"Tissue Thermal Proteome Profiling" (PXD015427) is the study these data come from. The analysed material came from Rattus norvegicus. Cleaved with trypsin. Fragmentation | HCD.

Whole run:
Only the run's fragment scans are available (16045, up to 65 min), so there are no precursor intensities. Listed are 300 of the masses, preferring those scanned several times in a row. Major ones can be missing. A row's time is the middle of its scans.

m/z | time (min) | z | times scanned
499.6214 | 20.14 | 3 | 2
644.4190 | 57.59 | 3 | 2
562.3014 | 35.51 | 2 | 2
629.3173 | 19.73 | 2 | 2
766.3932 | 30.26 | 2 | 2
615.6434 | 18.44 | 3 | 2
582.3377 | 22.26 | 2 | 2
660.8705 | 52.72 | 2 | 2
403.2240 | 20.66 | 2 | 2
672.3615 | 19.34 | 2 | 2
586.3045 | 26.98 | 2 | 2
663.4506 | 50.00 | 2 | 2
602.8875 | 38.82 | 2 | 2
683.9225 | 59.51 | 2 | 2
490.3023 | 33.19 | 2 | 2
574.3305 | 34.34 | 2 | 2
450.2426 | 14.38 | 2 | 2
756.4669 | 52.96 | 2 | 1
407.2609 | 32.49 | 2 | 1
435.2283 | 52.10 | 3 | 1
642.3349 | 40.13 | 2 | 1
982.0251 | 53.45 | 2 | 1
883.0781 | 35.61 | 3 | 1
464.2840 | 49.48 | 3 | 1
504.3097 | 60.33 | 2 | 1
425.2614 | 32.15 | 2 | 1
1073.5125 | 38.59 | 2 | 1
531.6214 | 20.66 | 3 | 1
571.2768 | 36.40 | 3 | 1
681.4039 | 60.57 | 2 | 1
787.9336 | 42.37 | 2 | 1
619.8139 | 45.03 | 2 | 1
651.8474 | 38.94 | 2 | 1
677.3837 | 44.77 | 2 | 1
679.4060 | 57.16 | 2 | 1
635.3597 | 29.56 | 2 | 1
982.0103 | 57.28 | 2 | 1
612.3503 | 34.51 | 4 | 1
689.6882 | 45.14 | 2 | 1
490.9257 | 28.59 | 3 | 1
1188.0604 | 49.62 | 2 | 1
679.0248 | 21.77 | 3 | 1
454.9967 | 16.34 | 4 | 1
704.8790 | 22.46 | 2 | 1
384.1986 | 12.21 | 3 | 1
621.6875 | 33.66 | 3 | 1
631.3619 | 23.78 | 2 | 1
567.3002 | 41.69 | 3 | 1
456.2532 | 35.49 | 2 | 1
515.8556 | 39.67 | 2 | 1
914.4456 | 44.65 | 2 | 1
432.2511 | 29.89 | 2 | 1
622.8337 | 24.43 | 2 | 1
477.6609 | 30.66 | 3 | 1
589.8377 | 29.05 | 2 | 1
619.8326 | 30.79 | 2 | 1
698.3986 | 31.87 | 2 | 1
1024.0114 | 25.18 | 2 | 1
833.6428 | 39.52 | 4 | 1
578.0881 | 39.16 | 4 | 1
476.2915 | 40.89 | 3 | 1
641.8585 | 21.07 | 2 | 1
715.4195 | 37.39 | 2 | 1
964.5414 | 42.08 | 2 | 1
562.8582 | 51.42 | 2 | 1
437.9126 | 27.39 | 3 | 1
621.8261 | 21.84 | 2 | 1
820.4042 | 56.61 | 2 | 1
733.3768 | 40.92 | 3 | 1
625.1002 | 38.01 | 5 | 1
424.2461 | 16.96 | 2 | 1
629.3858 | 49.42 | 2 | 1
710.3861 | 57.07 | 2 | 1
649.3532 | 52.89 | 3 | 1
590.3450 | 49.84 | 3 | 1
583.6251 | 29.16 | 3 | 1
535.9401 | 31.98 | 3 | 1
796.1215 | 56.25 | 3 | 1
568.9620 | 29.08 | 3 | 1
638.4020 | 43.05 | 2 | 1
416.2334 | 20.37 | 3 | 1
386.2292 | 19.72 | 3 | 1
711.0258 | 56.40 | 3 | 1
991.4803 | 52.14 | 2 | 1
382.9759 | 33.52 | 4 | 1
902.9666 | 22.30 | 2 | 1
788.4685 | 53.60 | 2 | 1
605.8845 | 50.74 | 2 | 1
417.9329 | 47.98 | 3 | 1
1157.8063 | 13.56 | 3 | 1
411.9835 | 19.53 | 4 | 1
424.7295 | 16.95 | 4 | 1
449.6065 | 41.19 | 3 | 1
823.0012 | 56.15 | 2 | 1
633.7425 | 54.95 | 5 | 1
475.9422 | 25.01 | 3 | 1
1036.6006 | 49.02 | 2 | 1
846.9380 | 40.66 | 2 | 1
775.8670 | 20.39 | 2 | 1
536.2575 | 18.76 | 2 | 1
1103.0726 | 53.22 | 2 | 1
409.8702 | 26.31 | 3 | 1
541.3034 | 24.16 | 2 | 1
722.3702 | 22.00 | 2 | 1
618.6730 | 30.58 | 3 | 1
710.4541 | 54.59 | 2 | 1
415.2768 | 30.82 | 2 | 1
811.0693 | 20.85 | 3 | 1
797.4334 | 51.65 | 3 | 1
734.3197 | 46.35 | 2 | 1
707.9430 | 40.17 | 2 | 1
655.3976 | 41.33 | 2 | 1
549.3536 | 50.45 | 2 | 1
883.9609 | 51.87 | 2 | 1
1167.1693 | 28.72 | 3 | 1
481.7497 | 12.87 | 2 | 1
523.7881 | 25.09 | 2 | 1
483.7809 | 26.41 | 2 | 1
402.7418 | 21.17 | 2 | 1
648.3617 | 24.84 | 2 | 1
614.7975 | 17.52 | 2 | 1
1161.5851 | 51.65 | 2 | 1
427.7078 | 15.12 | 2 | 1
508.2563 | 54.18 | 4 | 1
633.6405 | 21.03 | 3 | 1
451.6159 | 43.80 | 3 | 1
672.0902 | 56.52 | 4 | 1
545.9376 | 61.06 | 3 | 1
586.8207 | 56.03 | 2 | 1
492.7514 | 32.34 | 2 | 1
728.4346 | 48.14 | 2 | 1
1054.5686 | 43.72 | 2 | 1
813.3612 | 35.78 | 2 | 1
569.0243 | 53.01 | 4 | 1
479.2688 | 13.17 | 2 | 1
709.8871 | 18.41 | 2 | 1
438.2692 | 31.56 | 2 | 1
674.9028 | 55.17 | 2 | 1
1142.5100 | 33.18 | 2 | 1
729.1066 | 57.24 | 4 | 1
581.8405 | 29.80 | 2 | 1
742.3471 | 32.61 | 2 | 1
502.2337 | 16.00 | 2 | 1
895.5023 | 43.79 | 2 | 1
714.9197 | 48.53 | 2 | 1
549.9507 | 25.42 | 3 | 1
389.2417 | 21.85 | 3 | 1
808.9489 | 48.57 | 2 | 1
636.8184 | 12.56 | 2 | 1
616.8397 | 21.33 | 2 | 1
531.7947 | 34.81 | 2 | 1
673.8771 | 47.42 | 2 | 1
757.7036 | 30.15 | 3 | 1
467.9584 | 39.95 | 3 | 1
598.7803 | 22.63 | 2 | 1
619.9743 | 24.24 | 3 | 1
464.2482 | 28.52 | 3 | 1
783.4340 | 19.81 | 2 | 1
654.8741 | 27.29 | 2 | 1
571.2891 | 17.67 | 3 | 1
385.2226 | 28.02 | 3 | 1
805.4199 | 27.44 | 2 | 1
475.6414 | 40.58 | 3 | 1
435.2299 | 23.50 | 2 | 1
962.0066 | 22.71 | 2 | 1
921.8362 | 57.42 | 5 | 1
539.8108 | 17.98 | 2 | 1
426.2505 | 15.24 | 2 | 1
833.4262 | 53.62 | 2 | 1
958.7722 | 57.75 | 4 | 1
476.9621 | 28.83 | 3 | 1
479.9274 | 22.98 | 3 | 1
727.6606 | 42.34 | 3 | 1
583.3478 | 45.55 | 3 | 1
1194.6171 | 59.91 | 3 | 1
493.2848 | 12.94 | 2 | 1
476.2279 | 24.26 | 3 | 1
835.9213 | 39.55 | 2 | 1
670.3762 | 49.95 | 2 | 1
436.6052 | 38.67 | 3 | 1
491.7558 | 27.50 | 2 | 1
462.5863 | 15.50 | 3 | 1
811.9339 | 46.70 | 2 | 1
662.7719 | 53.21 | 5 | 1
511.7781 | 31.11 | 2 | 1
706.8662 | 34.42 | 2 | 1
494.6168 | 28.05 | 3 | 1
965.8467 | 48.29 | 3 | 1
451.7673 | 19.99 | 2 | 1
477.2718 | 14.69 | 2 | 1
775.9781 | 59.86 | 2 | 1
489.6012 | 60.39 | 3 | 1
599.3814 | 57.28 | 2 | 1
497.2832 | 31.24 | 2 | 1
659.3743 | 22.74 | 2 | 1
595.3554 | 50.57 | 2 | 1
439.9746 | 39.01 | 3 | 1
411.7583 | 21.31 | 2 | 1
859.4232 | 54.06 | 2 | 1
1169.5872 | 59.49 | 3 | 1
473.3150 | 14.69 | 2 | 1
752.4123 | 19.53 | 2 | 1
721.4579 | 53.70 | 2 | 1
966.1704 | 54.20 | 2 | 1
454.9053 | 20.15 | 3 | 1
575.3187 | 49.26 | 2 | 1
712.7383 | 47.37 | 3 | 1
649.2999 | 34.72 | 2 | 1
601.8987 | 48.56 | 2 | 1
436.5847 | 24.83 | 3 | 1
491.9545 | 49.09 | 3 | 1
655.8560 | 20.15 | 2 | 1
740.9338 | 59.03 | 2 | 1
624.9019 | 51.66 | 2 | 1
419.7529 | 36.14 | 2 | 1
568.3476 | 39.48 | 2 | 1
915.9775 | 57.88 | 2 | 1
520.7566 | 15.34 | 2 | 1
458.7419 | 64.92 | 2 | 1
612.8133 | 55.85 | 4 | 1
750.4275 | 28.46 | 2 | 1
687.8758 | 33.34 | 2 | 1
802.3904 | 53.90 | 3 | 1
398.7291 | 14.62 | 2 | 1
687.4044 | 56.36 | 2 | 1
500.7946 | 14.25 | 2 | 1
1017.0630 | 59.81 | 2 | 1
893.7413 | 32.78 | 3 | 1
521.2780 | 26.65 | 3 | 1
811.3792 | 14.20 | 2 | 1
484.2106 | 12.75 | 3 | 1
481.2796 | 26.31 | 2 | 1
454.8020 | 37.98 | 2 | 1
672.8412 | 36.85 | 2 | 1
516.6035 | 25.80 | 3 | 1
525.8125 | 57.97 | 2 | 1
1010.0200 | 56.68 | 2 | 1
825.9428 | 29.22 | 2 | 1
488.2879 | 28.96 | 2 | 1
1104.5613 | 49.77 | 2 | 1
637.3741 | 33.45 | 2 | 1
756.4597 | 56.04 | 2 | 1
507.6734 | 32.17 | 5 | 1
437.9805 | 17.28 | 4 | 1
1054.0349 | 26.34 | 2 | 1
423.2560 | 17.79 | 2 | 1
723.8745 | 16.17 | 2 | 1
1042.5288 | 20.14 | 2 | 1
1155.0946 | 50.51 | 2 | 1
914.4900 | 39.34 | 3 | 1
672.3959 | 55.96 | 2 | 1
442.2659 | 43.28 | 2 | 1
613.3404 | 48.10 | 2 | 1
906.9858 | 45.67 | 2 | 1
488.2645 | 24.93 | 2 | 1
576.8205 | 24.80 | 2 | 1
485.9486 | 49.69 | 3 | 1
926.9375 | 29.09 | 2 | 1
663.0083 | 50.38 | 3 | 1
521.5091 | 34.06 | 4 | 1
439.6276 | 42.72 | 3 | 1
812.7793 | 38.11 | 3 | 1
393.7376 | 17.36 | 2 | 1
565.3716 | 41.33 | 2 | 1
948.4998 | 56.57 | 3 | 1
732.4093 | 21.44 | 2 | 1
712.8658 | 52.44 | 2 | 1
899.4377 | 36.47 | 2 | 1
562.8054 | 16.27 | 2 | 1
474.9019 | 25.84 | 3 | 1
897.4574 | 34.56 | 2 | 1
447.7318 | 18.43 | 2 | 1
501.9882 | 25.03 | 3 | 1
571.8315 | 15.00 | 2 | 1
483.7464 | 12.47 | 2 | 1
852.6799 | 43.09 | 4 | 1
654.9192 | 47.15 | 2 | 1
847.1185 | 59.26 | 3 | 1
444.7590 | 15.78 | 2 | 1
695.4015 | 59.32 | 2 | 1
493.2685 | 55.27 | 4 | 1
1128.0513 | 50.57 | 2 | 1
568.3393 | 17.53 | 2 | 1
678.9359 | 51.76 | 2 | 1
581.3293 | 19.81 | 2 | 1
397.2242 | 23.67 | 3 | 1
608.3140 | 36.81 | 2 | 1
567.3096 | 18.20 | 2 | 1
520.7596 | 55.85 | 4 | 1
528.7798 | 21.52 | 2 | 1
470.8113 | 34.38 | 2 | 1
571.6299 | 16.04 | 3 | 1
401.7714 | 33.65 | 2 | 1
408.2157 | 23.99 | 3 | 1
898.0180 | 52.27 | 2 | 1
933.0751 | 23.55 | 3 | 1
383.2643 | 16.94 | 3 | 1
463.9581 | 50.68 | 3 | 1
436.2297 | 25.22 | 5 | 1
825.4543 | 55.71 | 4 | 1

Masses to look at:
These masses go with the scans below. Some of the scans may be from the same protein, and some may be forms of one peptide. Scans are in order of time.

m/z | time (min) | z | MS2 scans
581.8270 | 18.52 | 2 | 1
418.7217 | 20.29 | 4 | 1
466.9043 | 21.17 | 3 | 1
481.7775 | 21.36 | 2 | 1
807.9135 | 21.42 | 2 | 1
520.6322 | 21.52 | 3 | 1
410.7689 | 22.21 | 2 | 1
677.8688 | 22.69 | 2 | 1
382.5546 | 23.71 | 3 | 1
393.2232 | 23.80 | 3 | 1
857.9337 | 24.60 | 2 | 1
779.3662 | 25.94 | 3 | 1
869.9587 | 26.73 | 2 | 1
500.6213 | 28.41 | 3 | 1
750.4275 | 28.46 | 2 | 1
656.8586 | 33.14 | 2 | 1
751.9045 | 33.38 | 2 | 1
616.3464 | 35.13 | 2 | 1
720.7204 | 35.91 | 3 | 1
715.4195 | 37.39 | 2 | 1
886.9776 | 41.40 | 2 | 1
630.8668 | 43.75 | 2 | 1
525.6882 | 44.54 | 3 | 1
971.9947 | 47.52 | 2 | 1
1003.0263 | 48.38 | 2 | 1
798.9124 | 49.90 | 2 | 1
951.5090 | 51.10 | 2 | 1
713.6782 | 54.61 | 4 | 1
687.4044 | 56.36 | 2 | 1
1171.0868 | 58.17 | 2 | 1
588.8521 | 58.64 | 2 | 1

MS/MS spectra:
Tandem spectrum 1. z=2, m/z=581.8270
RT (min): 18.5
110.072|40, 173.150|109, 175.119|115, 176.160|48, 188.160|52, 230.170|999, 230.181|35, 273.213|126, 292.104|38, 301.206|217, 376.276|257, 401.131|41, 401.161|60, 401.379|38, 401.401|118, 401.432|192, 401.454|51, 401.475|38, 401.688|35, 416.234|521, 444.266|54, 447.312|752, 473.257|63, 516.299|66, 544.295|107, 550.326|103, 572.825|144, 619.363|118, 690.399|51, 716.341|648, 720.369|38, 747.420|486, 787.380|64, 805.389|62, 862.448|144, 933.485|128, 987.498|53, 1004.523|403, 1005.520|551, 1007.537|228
Candidates:
1. [TMT6plex]-ADGAGDAK[TMT6plex], probability 0.99
Matched peaks: intact tag (230.170); a1 (273.213); b1 (301.206); y1 (376.276); b2 (416.234); y2 (447.312); b3 (473.257); a4 (516.299); b4 (544.295); p-H2O 2+ (572.825); y4 (619.363); y5 (690.399); b6 (716.341); y6 (747.420); b7 (787.380); y7 (862.448)

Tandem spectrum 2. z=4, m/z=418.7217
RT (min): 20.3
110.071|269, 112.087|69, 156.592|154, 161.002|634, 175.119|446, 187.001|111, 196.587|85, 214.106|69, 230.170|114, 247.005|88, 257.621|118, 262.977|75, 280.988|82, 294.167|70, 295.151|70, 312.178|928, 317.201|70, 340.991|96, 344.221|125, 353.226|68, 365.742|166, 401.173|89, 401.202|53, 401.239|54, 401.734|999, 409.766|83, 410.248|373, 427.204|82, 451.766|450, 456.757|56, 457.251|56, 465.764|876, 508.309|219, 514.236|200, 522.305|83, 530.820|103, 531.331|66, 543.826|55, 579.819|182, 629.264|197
Candidates:
1. [TMT6plex]-STLRDQIN[Deamidated]SDHR, probability 0.99
Matched peaks: immonium H (110.071); immonium R-NH3 (112.087); y2 2+ (156.592); y1 (175.119); y3 2+ (214.106); intact tag (230.170); y4 2+ (257.621); y2-H2O (294.167); y2-NH3 (295.151); y2 (312.178); b1 (317.201); b4 2+ (344.221); b5 2+ (401.734); y3 (427.204); b6-H2O 2+ (456.757); b6-NH3 2+ (457.251); b6 2+ (465.764); y4 (514.236); b7 2+ (522.305); b3 (531.331); b8 2+ (579.819); y5 (629.264)

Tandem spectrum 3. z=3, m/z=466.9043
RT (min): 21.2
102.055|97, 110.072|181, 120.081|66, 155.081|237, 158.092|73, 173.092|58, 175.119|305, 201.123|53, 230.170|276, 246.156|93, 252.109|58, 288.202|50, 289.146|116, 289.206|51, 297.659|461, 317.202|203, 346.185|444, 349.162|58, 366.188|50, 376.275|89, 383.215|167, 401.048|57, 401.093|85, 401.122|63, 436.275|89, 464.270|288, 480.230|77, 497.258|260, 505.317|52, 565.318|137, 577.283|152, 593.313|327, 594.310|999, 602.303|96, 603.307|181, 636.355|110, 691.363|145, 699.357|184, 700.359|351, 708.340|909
Candidates:
1. [TMT6plex]-SFEDPPNHAR, probability 0.99
Matched peaks: immonium E (102.055); immonium H (110.072); immonium F (120.081); y1-NH3 (158.092); y1 (175.119); intact tag (230.170); y2 (246.156); internal NH (252.109); y5-NH3 2+ (289.146); a1 (289.206); y5 2+ (297.659); b1 (317.202); y6 2+ (346.185); internal PNH (349.162); y3-NH3 (366.188); y3 (383.215); a2 (436.275); b2 (464.270); y4-NH3 (480.230); y4 (497.258); a3 (565.318); b3 (593.313); y5 (594.310); y6 (691.363); b4 (708.340)

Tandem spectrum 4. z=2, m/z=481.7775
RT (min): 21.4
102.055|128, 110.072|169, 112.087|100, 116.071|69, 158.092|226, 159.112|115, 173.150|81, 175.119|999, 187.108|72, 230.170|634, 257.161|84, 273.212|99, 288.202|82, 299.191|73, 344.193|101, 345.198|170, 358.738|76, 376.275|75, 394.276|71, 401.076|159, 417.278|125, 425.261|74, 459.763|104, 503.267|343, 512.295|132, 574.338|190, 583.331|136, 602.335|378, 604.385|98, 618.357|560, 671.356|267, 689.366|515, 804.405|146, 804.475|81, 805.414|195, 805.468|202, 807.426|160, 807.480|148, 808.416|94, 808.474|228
Candidates:
1. [TMT6plex]-DTGVSVR, probability 0.95
Matched peaks: immonium R-NH3 (112.087); y1-NH3 (158.092); internal VS-CO (159.112); y1 (175.119); internal VS (187.108); intact tag (230.170); y2-NH3 (257.161); y3-NH3 (344.193); b1 (345.198); b3 (503.267); a4 (574.338); b4 (602.335); y6 (618.357); b5-H2O (671.356); b5 (689.366)

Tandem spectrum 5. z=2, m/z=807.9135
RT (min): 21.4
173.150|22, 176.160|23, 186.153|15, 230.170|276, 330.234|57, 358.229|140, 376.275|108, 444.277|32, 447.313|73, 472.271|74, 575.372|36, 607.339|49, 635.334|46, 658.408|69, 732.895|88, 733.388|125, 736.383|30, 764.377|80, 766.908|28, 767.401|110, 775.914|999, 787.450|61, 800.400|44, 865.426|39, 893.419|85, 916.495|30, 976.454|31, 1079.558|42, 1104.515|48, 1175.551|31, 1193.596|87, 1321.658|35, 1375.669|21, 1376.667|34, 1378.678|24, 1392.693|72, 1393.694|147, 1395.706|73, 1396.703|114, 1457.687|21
Candidates:
1. [TMT6plex]-QNYEEM[Oxidation]QAK[TMT6plex], probability 0.99
Matched peaks: intact tag (230.170); a1 (330.234); b1 (358.229); y1 (376.275); a2 (444.277); y2 (447.313); b2 (472.271); y3 (575.372); a3 (607.339); b3 (635.334); y4-CH4SO (658.408); a4 (736.383); b4 (764.377); p-CH4SO 2+ (775.914); y5-CH4SO (787.450); a5 (865.426); b5 (893.419); y6-CH4SO (916.495); b6-CH4SO (976.454); y7-CH4SO (1079.558); b7-CH4SO (1104.515); b8-CH4SO (1175.551); y8-CH4SO (1193.596)

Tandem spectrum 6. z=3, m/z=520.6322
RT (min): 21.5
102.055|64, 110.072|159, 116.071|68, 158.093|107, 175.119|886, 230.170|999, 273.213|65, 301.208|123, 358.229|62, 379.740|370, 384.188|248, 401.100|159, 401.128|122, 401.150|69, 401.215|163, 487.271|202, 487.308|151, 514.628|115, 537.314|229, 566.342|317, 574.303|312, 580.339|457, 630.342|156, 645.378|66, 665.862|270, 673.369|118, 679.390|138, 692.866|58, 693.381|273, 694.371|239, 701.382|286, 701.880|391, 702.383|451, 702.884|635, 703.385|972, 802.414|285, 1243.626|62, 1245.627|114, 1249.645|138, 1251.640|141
Candidates:
1. [TMT6plex]-AGESVEK[TMT6plex]PER, probability 0.99
Matched peaks: immonium E (102.055); y1-NH3 (158.093); y1 (175.119); intact tag (230.170); a1 (273.213); b1 (301.208); b2 (358.229); y4 2+ (379.740); y3-NH3 (384.188); y3 (401.215); b3 (487.271); internal EK[TMT6plex] (487.308); p-H2O 3+ (514.628); y7 2+ (537.314); b4 (574.303); b7 2+ (580.339); y9 2+ (630.342); a5 (645.378); b5 (673.369); b9 2+ (693.381); b6 (802.414)

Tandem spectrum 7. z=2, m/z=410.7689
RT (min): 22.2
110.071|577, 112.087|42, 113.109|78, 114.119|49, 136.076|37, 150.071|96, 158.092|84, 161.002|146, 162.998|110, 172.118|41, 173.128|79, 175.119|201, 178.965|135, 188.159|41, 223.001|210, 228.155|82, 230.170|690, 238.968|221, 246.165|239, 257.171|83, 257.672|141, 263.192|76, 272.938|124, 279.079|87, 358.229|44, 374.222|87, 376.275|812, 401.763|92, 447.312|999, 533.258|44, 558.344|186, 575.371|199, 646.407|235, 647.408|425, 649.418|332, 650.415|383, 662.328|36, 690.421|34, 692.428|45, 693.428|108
Candidates: no reliable match

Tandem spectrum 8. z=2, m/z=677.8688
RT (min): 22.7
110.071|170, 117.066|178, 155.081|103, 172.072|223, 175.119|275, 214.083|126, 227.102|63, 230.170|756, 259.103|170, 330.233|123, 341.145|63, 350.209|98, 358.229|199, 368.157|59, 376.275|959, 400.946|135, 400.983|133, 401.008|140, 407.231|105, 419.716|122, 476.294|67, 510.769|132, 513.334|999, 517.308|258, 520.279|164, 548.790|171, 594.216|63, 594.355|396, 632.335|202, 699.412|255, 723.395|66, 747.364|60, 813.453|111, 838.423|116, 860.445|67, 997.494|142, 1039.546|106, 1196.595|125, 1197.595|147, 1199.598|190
Candidates:
1. [TMT6plex]-QHLDDVTAAR, probability 0.99
Matched peaks: immonium H (110.071); y1 (175.119); intact tag (230.170); a1 (330.233); b1 (358.229); b5 2+ (419.716); b7-H2O 2+ (510.769); y5 (517.308); y6 (632.335); b4 (723.395); y7 (747.364); b5 (838.423); y8 (860.445); y9 (997.494)

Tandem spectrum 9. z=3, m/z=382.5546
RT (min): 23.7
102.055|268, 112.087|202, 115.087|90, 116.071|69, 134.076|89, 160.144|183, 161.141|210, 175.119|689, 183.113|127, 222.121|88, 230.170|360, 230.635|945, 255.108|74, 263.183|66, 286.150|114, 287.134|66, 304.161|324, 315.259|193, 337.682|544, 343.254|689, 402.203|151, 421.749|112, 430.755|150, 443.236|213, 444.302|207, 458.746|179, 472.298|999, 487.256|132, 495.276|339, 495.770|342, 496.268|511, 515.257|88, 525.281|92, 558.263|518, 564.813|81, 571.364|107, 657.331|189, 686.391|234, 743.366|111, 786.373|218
Candidates:
1. [TMT6plex]-LEVDRER, probability 0.99
Matched peaks: immonium E (102.055); immonium R-NH3 (112.087); y1 (175.119); y3-NH3 2+ (222.121); intact tag (230.170); y3 2+ (230.635); y2-H2O (286.150); y2-NH3 (287.134); y2 (304.161); a1 (315.259); y5 2+ (337.682); b1 (343.254); y6 2+ (402.203); b5 2+ (421.749); y3-NH3 (443.236); a2 (444.302); b2 (472.298); y4-NH3 (558.263); b3 (571.364); y5-NH3 (657.331); b4 (686.391); y6-NH3 (786.373)

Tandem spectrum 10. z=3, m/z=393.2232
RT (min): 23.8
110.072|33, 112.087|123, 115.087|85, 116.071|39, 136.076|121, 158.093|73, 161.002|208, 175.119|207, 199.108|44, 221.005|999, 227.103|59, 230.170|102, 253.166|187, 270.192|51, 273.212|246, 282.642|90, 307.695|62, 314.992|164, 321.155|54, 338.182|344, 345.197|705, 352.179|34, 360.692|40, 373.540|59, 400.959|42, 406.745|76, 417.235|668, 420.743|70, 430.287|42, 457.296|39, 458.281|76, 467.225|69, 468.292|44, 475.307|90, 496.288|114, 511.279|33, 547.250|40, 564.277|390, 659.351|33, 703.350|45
Candidates:
1. [TMT6plex]-DIRPEYR, probability 0.99
Matched peaks: immonium R-NH3 (112.087); immonium Y (136.076); y1-NH3 (158.093); y1 (175.119); internal PE-CO (199.108); internal PE (227.103); intact tag (230.170); internal IR (270.192); y4 2+ (282.642); b3 2+ (307.695); y2-NH3 (321.155); y2 (338.182); b1 (345.197); y5-NH3 2+ (352.179); y5 2+ (360.692); y6 2+ (417.235); b5 2+ (420.743); a2 (430.287); b2 (458.281); y3 (467.225); internal IRPE (496.288); y4-NH3 (547.250); y4 (564.277); y5-NH3 (703.350)

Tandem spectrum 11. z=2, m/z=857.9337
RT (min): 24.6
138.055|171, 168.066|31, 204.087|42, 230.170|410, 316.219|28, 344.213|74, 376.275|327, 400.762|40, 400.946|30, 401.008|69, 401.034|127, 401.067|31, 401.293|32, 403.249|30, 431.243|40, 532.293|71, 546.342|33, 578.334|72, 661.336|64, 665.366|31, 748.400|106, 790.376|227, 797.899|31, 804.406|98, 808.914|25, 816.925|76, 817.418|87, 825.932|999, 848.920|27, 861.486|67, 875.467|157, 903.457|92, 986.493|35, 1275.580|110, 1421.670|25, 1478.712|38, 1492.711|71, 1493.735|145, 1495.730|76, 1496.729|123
Candidates:
1. [TMT6plex]-NSTEEIM[Oxidation]SSDK[TMT6plex], probability 0.99
Matched peaks: intact tag (230.170); a1 (316.219); b1 (344.213); y1 (376.275); a2 (403.249); b2 (431.243); b3 (532.293); y3 (578.334); b4 (661.336); y4 (665.366); y5-CH4SO (748.400); b5 (790.376); p-CH4SO 2+ (825.932); p-H2O 2+ (848.920); y6-CH4SO (861.486); a6 (875.467); b6 (903.457); b7-CH4SO (986.493); b10-CH4SO (1275.580)

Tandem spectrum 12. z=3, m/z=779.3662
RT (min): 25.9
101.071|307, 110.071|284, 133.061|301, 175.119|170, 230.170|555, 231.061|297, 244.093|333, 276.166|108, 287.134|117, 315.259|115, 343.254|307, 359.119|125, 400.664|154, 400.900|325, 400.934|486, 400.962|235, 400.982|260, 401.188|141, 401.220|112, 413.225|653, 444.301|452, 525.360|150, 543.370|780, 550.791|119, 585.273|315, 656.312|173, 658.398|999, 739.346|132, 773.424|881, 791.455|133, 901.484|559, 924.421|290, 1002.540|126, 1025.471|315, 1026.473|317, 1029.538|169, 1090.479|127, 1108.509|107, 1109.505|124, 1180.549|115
Candidates:
1. [TMT6plex]-LTVDDQQAM[Oxidation]TGQM[Oxidation]AGDHTR, probability 0.99
Matched peaks: immonium Q (101.071); immonium H (110.071); y1 (175.119); intact tag (230.170); internal DD (231.061); internal DQ (244.093); y2 (276.166); internal TGQ (287.134); a1 (315.259); b1 (343.254); internal DDQ (359.119); y3 (413.225); b2 (444.301); b3-H2O (525.360); b3 (543.370); y5 (585.273); y6 (656.312); b4 (658.398); y7-CH4SO (739.346); b5 (773.424); b6 (901.484); y10-CH4SO (1025.471); y10-CH4SO 13C (1026.473); b7 (1029.538)

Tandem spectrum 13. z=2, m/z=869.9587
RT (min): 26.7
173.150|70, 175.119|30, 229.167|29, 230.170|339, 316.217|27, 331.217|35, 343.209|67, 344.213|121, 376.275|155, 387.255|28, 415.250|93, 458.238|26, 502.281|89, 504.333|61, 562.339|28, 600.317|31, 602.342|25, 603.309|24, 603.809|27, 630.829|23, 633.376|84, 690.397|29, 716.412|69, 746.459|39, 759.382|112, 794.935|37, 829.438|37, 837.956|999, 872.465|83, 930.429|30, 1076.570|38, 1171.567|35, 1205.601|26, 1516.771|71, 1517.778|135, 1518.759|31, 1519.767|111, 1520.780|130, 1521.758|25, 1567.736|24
Candidates:
1. [TMT6plex]-NASQELSM[Oxidation]EQK[TMT6plex], probability 0.99
Matched peaks: intact tag (230.170); a1 (316.217); b1 (344.213); y1 (376.275); a2 (387.255); b2 (415.250); b3 (502.281); y2 (504.333); y3 (633.376); y4-CH4SO (716.412); b5 (759.382); p-CH4SO 2+ (837.956); b6 (872.465)

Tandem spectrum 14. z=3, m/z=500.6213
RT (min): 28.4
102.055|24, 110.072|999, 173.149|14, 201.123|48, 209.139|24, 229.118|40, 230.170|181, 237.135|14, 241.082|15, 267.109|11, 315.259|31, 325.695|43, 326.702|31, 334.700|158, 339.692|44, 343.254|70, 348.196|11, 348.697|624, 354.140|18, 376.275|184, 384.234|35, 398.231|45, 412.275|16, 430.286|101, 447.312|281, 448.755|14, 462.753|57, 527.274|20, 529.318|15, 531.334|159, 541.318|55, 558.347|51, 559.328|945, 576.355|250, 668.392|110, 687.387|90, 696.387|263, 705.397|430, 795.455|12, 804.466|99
Candidates:
1. [TMT6plex]-ISEHVEEAK[TMT6plex], probability 0.99
Matched peaks: immonium E (102.055); immonium H (110.072); internal VE-CO (201.123); internal HV-CO (209.139); internal VE (229.118); intact tag (230.170); internal HV (237.135); internal EH (267.109); a1 (315.259); b4-H2O 2+ (339.692); b1 (343.254); b4 2+ (348.697); internal SEH (354.140); y1 (376.275); b5 2+ (398.231); b2-H2O (412.275); b2 (430.286); y2 (447.312); b6 2+ (462.753); b7 2+ (527.274); a3 (531.334); b3-H2O (541.318); y3-H2O (558.347); b3 (559.328); y3 (576.355); a4 (668.392); y4-H2O (687.387); b4 (696.387); y4 (705.397); b5 (795.455); y5 (804.466)

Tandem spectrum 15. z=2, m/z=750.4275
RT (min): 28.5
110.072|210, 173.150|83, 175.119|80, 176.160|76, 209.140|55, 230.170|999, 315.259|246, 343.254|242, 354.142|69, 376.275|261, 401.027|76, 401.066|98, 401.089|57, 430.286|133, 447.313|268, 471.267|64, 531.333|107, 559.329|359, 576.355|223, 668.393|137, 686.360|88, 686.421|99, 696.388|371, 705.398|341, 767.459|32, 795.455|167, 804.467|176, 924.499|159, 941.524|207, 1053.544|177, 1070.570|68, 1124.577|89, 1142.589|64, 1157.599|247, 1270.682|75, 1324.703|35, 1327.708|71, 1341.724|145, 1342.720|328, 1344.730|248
The same neutral mass as scan 14, in a different charge state and at about the same time. Recurring here: scan 14's b3, b4, b5, y1, y2, y3, y4 and y5.
Candidates:
1. [TMT6plex]-ISEHVEEAK[TMT6plex], probability 0.99
Matched peaks: immonium H (110.072); intact tag (230.170); a1 (315.259); b1 (343.254); internal SEH (354.142); y1 (376.275); b2 (430.286); y2 (447.313); y6 2+ (471.267); a3 (531.333); b3 (559.329); y3 (576.355); a4 (668.393); b4 (696.388); y4 (705.398); a5 (767.459); b5 (795.455); y5 (804.467); b6 (924.499); y6 (941.524); b7 (1053.544); y7 (1070.570); b8 (1124.577); y8 (1157.599)

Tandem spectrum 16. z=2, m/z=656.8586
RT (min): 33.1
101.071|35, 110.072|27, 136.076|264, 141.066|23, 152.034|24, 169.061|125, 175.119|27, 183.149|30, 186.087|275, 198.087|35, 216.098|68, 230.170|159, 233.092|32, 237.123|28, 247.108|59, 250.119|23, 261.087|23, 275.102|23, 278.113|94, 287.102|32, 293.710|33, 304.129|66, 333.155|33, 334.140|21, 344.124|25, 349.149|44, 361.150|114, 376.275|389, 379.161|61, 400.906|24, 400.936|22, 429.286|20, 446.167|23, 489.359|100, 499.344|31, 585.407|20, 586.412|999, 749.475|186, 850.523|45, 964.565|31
Candidates:
1. GQYNTYPIK[TMT6plex], probability 0.99
Matched peaks: immonium Q (101.071); immonium Y (136.076); b2-NH3 (169.061); b2 (186.087); internal NT-H2O (198.087); internal NT (216.098); intact tag (230.170); internal YN-CO (250.119); internal YN (278.113); b3 (349.149); internal YNT-H2O (361.150); y1 (376.275); internal YNT (379.161); b4-NH3 (446.167); y2 (489.359); y3 (586.412); y4 (749.475); y5 (850.523); y6 (964.565)

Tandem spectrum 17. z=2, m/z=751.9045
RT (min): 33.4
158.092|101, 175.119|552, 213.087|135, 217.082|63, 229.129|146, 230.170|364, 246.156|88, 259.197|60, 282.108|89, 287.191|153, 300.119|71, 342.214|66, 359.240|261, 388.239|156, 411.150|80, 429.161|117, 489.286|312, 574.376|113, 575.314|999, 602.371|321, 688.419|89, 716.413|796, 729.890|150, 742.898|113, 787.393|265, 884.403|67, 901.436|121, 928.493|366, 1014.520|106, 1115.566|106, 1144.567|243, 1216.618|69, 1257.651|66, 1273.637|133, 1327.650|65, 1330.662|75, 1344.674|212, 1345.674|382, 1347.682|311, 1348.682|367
Candidates:
1. [TMT6plex]-GTTLNPDSEIAR, probability 0.99
Matched peaks: y1-NH3 (158.092); y1 (175.119); internal PD (213.087); internal SE (217.082); y2-NH3 (229.129); intact tag (230.170); y2 (246.156); a1 (259.197); internal PDS-H2O (282.108); b1 (287.191); internal PDS (300.119); y3-NH3 (342.214); y3 (359.240); b2 (388.239); internal PDSE (429.161); b3 (489.286); a4 (574.376); y5 (575.314); b4 (602.371); a5 (688.419); b5 (716.413); p-H2O 2+ (742.898); y7 (787.393); y8-NH3 (884.403); y8 (901.436); b7 (928.493); y9 (1014.520); y10 (1115.566); b9 (1144.567); y11 (1216.618); b10 (1257.651)

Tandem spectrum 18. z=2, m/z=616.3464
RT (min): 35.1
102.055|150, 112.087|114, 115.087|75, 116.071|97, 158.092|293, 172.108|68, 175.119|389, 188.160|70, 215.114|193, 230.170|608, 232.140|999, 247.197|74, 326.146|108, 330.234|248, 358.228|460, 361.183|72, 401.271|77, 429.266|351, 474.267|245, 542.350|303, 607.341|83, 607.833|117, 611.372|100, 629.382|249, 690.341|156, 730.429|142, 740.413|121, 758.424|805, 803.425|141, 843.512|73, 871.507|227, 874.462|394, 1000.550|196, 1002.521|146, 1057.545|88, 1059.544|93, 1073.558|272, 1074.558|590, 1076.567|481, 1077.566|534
Candidates:
1. [TMT6plex]-QALSEIEGR, probability 0.99
Matched peaks: immonium E (102.055); immonium R-NH3 (112.087); y1-NH3 (158.092); y1 (175.119); y2-NH3 (215.114); intact tag (230.170); y2 (232.140); a1 (330.234); b1 (358.228); y3 (361.183); a2 (401.271); b2 (429.266); y4 (474.267); b3 (542.350); p-H2O 2+ (607.341); p-NH3 2+ (607.833); b4-H2O (611.372); b4 (629.382); y6 (690.341); a5 (730.429); b5-H2O (740.413); b5 (758.424); y7 (803.425); a6 (843.512); b6 (871.507); y8 (874.462); b7 (1000.550)

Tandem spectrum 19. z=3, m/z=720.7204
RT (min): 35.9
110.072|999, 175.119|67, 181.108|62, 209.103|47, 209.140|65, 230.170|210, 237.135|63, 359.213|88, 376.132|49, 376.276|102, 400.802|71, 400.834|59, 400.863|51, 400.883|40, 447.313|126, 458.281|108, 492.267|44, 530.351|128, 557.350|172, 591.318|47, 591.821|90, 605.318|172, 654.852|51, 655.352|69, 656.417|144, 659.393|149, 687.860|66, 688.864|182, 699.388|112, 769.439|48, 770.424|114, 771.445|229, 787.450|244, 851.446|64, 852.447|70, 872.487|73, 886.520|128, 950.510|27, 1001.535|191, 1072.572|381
Candidates:
1. [TMT6plex]-EVVVDTEAHVQEM[Oxidation]AK[TMT6plex] at M+1, probability 0.99
Matched peaks: immonium H (110.072); internal AH-CO (181.108); internal AH (209.103); internal HV-CO (209.140); intact tag (230.170); internal HV (237.135); b1 (359.213); y1 (376.276); y2 (447.313); b2 (458.281); y3-CH4SO (530.351); b3 (557.350); b9 2+ (605.318); b10 2+ (654.852); b10 2+ 13C (655.352); b4 (656.417); y4-CH4SO (659.393); b5 (771.445); y5-CH4SO (787.450); y5 (851.446); y5 13C (852.447); b6 (872.487); y6-CH4SO (886.520); y6 (950.510); b7 (1001.535); b8 (1072.572)

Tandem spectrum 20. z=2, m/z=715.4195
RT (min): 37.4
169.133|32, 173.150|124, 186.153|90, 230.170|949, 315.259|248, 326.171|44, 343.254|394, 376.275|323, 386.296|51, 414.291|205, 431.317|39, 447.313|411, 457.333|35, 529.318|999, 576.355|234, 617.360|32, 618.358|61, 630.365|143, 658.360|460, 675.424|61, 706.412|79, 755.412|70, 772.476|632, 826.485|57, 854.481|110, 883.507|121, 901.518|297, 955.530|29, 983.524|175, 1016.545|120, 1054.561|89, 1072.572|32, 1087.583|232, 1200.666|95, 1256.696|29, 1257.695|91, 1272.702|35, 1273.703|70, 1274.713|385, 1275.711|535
Candidates:
1. [TMT6plex]-LADEPVEAK[TMT6plex], probability 0.99
Matched peaks: intact tag (230.170); a1 (315.259); internal EPV (326.171); b1 (343.254); y1 (376.275); a2 (386.296); b2 (414.291); y2 (447.313); b3 (529.318); y3 (576.355); a4 (630.365); b4 (658.360); y4 (675.424); p-H2O 2+ (706.412); b5 (755.412); y5 (772.476); a6 (826.485); b6 (854.481); y6-H2O (883.507); y6 (901.518); a7 (955.530); b7 (983.524); y7 (1016.545); b8 (1054.561); y8 (1087.583)

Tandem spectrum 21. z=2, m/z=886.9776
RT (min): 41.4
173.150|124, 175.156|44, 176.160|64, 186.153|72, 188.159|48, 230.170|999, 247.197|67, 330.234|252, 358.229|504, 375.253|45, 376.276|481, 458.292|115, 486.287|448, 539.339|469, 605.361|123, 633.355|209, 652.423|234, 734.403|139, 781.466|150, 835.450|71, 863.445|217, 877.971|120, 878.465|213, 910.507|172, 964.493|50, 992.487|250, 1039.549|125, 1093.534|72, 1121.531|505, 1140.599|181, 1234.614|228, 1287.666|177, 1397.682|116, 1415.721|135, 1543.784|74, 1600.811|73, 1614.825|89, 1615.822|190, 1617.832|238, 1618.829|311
Candidates:
1. [TMT6plex]-QQFTEEEIYK[TMT6plex], probability 0.99
Matched peaks: intact tag (230.170); a1 (330.234); b1 (358.229); y1 (376.276); a2 (458.292); b2 (486.287); y2 (539.339); a3 (605.361); b3 (633.355); y3 (652.423); b4 (734.403); y4 (781.466); a5 (835.450); b5 (863.445); p-H2O 2+ (877.971); p-NH3 2+ (878.465); y5 (910.507); a6 (964.493); b6 (992.487); y6 (1039.549); a7 (1093.534); b7 (1121.531); y7 (1140.599); b8 (1234.614); y8 (1287.666); b9 (1397.682); y9 (1415.721)

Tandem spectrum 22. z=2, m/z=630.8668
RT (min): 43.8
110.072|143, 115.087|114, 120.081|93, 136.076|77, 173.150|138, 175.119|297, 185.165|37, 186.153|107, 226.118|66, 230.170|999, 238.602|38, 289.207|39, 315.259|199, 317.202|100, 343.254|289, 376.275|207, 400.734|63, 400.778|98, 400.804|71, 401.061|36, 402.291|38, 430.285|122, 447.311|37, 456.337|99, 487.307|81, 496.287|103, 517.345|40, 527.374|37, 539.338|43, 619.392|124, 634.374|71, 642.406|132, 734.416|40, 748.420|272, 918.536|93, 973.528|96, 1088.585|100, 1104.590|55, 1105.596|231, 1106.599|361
Candidates:
1. [TMT6plex]-SLGFNPQIR, probability 0.95
Matched peaks: immonium F (120.081); y1 (175.119); intact tag (230.170); a1 (289.207); b1 (317.202); a2 (402.291); b2 (430.285); b3 (487.307); y4-NH3 (496.287); b4 (634.374); b5 (748.420); b7 (973.528)

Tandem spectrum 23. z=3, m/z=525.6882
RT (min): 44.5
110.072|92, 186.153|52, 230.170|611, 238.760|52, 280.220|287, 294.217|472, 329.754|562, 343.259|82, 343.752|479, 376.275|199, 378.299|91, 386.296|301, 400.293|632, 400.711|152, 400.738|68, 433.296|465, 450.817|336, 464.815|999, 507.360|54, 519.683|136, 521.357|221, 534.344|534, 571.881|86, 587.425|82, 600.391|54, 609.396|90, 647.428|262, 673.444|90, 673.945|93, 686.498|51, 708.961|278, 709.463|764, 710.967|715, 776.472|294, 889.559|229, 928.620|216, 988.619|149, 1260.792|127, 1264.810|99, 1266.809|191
Candidates:
1. [TMT6plex]-K[TMT6plex]VLELTGK[TMT6plex], probability 0.99
Matched peaks: intact tag (230.170); b1 2+ (294.217); b2 2+ (343.752); y1 (376.275); b3 2+ (400.293); y2 (433.296); b4 2+ (464.815); p-H2O 3+ (519.683); b5 2+ (521.357); y3 (534.344); b6 2+ (571.881); b1 (587.425); b7 2+ (600.391); y4 (647.428); b2 (686.498); y5 (776.472); y6 (889.559); b4 (928.620); y7 (988.619)

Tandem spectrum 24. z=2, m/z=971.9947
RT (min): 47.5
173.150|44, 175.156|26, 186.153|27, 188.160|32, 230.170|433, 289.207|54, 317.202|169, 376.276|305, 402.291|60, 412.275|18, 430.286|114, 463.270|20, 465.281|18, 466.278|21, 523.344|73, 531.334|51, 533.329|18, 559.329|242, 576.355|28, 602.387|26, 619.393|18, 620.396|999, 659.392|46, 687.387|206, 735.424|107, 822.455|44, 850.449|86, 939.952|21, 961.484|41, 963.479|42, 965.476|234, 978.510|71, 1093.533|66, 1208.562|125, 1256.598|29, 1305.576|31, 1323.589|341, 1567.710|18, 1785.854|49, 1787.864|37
Candidates:
1. [TMT6plex]-SLEQYDQDDPFK[TMT6plex], probability 0.99
Matched peaks: intact tag (230.170); a1 (289.207); b1 (317.202); y1 (376.276); a2 (402.291); b2-H2O (412.275); b2 (430.286); y2 (523.344); a3 (531.334); b3 (559.329); y3-H2O (602.387); y3 (620.396); a4 (659.392); b4 (687.387); y4 (735.424); a5 (822.455); b5 (850.449); y6-NH3 (961.484); p-NH3 2+ (963.479); b6 (965.476); y6 (978.510); b7 (1093.533); b8 (1208.562); y8 (1256.598); b9-H2O (1305.576); b9 (1323.589); b11 (1567.710)

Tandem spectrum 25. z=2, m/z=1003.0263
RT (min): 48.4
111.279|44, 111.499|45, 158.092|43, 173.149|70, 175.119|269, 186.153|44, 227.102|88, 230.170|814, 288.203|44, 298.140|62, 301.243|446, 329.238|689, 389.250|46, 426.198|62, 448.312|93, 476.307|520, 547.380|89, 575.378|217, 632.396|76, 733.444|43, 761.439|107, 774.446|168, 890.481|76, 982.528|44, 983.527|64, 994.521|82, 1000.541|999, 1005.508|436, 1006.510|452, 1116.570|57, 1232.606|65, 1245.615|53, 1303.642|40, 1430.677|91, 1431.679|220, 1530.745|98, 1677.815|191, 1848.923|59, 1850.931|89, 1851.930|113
Candidates:
1. [TMT6plex]-VFVGEEDPEAQSVTLR, probability 0.99
Matched peaks: y1-NH3 (158.092); y1 (175.119); internal PE (227.102); intact tag (230.170); y2 (288.203); internal PEA (298.140); a1 (301.243); b1 (329.238); y3 (389.250); internal PEAQ (426.198); a2 (448.312); b2 (476.307); a3 (547.380); b3 (575.378); b4 (632.396); a5 (733.444); b5 (761.439); y7 (774.446); b6 (890.481); y9-H2O (982.528); y9 (1000.541); b7 (1005.508); b7 13C (1006.510)

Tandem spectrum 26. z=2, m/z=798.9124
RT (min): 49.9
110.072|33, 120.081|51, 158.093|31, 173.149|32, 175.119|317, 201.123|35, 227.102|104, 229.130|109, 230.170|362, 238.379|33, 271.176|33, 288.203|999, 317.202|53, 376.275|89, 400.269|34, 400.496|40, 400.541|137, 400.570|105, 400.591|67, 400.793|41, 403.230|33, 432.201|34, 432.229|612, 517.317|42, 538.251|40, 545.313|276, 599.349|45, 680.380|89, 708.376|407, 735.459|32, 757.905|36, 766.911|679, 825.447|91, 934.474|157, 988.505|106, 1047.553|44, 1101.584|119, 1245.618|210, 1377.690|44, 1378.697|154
Candidates:
1. [TMT6plex]-SDIYPELM[Oxidation]DLR, probability 0.99
Matched peaks: y1-NH3 (158.093); y1 (175.119); internal PE (227.102); intact tag (230.170); y2-NH3 (271.176); y2 (288.203); b1 (317.202); y3 (403.230); b2 (432.229); a3 (517.317); b3 (545.313); y5-CH4SO (599.349); a4 (680.380); b4 (708.376); p-CH4SO 2+ (766.911); y7-CH4SO (825.447); b6 (934.474); y8-CH4SO (988.505); b7 (1047.553); b9-CH4SO (1245.618)

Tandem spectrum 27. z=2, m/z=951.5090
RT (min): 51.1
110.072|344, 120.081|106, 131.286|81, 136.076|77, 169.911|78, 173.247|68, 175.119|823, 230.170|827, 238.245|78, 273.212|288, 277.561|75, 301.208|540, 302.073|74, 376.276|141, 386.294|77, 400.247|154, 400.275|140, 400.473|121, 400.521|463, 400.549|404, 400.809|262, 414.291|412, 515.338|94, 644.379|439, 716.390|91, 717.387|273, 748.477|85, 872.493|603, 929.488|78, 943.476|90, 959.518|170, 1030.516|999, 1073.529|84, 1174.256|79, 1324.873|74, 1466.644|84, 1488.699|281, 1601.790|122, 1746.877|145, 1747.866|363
Candidates:
1. [TMT6plex]-ALTEIDSPENLVTDR, probability 0.99
Matched peaks: y1 (175.119); intact tag (230.170); a1 (273.212); b1 (301.208); a2 (386.294); b2 (414.291); b3 (515.338); b4 (644.379); y6 (717.387); b6 (872.493); y8 (943.476); b7 (959.518); y9 (1030.516); y13 (1488.699); y14 (1601.790)

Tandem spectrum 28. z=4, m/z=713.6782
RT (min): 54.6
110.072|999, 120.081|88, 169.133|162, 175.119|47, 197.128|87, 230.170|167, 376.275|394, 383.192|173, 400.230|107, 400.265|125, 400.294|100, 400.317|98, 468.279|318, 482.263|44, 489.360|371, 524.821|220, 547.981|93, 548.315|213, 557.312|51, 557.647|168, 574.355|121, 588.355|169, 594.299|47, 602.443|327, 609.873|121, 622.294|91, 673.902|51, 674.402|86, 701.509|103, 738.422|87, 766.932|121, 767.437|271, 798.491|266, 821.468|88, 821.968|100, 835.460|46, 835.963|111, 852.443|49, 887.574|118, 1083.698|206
Candidates:
1. [TMT6plex]-SGLTPLHLVAQEGHVPVADVLIK[TMT6plex], probability 0.99
Matched peaks: immonium H (110.072); internal VP-CO (169.133); internal VP (197.128); intact tag (230.170); y1 (376.275); internal PVAD (383.192); b7 2+ (468.279); internal PVADV (482.263); y2 (489.360); b8 2+ (524.821); b14 3+ (557.312); b9 2+ (574.355); b4 (588.355); y3 (602.443); b10 2+ (609.873); b11 2+ (673.902); y4 (701.509); b12 2+ (738.422); b13 2+ (766.932); b6 (798.491); b14 2+ (835.460); y6 (887.574); y8 (1083.698)

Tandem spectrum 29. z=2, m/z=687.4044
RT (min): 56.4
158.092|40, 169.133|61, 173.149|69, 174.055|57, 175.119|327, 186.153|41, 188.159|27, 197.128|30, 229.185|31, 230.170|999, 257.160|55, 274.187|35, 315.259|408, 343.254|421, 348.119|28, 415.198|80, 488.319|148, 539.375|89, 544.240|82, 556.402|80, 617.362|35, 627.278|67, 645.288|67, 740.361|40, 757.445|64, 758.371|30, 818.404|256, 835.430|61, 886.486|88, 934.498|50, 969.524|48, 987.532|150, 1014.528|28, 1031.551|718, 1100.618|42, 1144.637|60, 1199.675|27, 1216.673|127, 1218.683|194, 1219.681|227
Candidates:
1. [TMT6plex]-LPVW[Dioxidation]ETIVR, probability 0.90
Matched peaks: y1-NH3 (158.092); internal PV-CO (169.133); y1 (175.119); internal PV (197.128); intact tag (230.170); y2-NH3 (257.160); y2 (274.187); a1 (315.259); b1 (343.254); internal W[Dioxidation]E (348.119); internal PVW[Dioxidation] (415.198); y4 (488.319); b3 (539.375); internal PVW[Dioxidation]E (544.240); y5 (617.362); internal PVW[Dioxidation]ET (645.288); b4 (757.445); internal PVW[Dioxidation]ETI (758.371); y6-NH3 (818.404); y6 (835.430); b5 (886.486); y7 (934.498); b6-H2O (969.524); b6 (987.532); y8-NH3 (1014.528); y8 (1031.551); b7 (1100.618)

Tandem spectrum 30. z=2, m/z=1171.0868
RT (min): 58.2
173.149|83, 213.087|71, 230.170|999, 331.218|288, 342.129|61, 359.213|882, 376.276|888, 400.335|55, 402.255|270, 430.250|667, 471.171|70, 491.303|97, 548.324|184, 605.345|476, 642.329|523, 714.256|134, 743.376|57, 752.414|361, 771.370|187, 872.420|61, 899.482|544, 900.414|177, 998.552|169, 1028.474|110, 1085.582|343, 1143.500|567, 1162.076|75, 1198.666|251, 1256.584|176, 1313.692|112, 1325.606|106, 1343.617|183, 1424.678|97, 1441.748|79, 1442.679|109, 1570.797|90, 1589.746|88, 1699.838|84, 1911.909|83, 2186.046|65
Candidates:
1. [TMT6plex]-EAPDEEQDISVFFGGDK[TMT6plex], probability 0.99
Matched peaks: internal PD (213.087); intact tag (230.170); a1 (331.218); internal PDE (342.129); b1 (359.213); y1 (376.276); a2 (402.255); b2 (430.250); internal PDEE (471.171); y2 (491.303); y3 (548.324); y4 (605.345); b4 (642.329); internal PDEEQD (714.256); a5 (743.376); y5 (752.414); b5 (771.370); a6 (872.420); y6 (899.482); b6 (900.414); y7 (998.552); b7 (1028.474); y8 (1085.582); b8 (1143.500); p-H2O 2+ (1162.076); y9 (1198.666); b9 (1256.584); y10 (1313.692); b10-H2O (1325.606); b10 (1343.617); b11-H2O (1424.678); y11 (1441.748); b11 (1442.679); y12 (1570.797); b12 (1589.746); y13 (1699.838); y15 (1911.909)

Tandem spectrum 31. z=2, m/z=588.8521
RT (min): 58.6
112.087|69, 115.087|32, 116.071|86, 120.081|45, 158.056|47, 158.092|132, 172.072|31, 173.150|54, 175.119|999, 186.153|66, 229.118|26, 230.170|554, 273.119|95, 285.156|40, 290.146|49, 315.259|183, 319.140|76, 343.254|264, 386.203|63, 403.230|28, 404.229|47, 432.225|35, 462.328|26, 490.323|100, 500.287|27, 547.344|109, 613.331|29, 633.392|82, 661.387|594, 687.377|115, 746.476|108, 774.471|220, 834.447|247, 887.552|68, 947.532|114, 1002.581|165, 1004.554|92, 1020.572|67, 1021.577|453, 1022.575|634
Candidates:
1. [TMT6plex]-LFGNILDR, probability 0.99
Matched peaks: immonium R-NH3 (112.087); immonium F (120.081); y1-NH3 (158.092); internal GN (172.072); y1 (175.119); internal LD (229.118); intact tag (230.170); y2-NH3 (273.119); internal GNI (285.156); y2 (290.146); a1 (315.259); internal FGN (319.140); b1 (343.254); y3-NH3 (386.203); y3 (403.230); internal FGNI (432.225); a2 (462.328); b2 (490.323); b3 (547.344); y5-NH3 (613.331); a4 (633.392); b4 (661.387); y6 (687.377); a5 (746.476); b5 (774.471); y7 (834.447); b6 (887.552); b7 (1002.581)

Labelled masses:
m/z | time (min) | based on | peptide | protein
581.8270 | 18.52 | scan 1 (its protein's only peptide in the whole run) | [TMT6plex]-ADGAGDAK[TMT6plex] | Hmgn2 (rests on one peptide)
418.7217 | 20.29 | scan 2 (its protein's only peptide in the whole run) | [TMT6plex]-STLRDQIN[Deamidated]SDHR | Sf3a3 (rests on one peptide)
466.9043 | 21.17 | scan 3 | [TMT6plex]-SFEDPPNHAR | Dnmt1
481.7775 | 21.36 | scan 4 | [TMT6plex]-DTGVSVR | Ceacam1
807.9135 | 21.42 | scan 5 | [TMT6plex]-QNYEEM[Oxidation]QAK[TMT6plex] | Polr2m
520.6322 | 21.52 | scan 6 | [TMT6plex]-AGESVEK[TMT6plex]PER | Dnmt1
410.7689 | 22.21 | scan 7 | no label | -
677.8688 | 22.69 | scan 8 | [TMT6plex]-QHLDDVTAAR | Polr2m
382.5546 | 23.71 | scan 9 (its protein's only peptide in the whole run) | [TMT6plex]-LEVDRER | Slc4a2 (rests on one peptide)
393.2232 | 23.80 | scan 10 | [TMT6plex]-DIRPEYR | Nfia
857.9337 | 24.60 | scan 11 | [TMT6plex]-NSTEEIM[Oxidation]SSDK[TMT6plex] | Phf14
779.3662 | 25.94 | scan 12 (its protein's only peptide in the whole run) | [TMT6plex]-LTVDDQQAM[Oxidation]TGQM[Oxidation]AGDHTR | Nrxn1 (rests on one peptide)
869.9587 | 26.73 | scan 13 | [TMT6plex]-NASQELSM[Oxidation]EQK[TMT6plex] | Phf14
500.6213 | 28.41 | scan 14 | [TMT6plex]-ISEHVEEAK[TMT6plex] | Stx3
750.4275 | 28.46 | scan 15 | [TMT6plex]-ISEHVEEAK[TMT6plex] | Stx3
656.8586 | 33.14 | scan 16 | GQYNTYPIK[TMT6plex] | Sec61a1
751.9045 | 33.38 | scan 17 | [TMT6plex]-GTTLNPDSEIAR | Ceacam1
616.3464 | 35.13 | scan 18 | [TMT6plex]-QALSEIEGR | Stx3
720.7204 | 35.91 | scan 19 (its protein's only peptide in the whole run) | [TMT6plex]-EVVVDTEAHVQEM[Oxidation]AK[TMT6plex] at M+1 | Fam185a (rests on one peptide)
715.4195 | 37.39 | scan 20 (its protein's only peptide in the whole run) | [TMT6plex]-LADEPVEAK[TMT6plex] | Rnaseh2b (rests on one peptide)
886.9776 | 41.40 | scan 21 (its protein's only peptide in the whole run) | [TMT6plex]-QQFTEEEIYK[TMT6plex] | Paf1 (rests on one peptide)
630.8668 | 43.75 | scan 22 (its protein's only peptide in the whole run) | [TMT6plex]-SLGFNPQIR | Crybg1 (rests on one peptide)
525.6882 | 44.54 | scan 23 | [TMT6plex]-K[TMT6plex]VLELTGK[TMT6plex] | ES1 protein homolog, mitochondrial (P56571)
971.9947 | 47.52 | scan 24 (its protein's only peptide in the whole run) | [TMT6plex]-SLEQYDQDDPFK[TMT6plex] | Eps15l1 (rests on one peptide)
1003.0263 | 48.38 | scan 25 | [TMT6plex]-VFVGEEDPEAQSVTLR | Fermt3
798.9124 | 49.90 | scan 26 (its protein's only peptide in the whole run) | [TMT6plex]-SDIYPELM[Oxidation]DLR | Gpcpd1 (rests on one peptide)
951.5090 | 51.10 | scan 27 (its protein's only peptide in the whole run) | [TMT6plex]-ALTEIDSPENLVTDR | Tnn (rests on one peptide)
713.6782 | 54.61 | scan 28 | [TMT6plex]-SGLTPLHLVAQEGHVPVADVLIK[TMT6plex] | Ank1
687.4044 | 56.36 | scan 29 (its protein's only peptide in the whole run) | [TMT6plex]-LPVW[Dioxidation]ETIVR | Aip (rests on one peptide)
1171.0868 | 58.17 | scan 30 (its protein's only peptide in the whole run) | [TMT6plex]-EAPDEEQDISVFFGGDK[TMT6plex] | Neutrophil antibiotic peptide NP-3A (Q62713) (rests on one peptide)
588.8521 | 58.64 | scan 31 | [TMT6plex]-LFGNILDR | Dnmt1

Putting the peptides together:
- Scans 3, 6 and 31: 3 peptides of DNA (cytosine-5)-methyltransferase 1 (Dnmt1, Q9Z330). These scans cover residues 211-220, 1100-1109 and 1569-1576 of its 1622 residues.
- Scans 4 and 17: 2 peptides of Cell adhesion molecule CEACAM1 (Ceacam1, P16573). These scans cover residues 70-81 and 348-354 of its 519 residues.
- Scans 5 and 8: 2 peptides of DNA-directed RNA polymerase II subunit GRINL1A (Polr2m, Q91XQ4). These scans cover residues 279-288 and 314-322 of its 364 residues.
- Scans 11 and 13: 2 peptides of PHD finger protein 14 (Phf14, A0A0G2K7P2). These scans cover residues 83-93 and 936-946 of its 950 residues.
- Scans 14, 15 and 18: 2 peptides of Syntaxin-3 (Stx3, Q08849). These scans cover residues 49-57 and 189-197 of its 289 residues.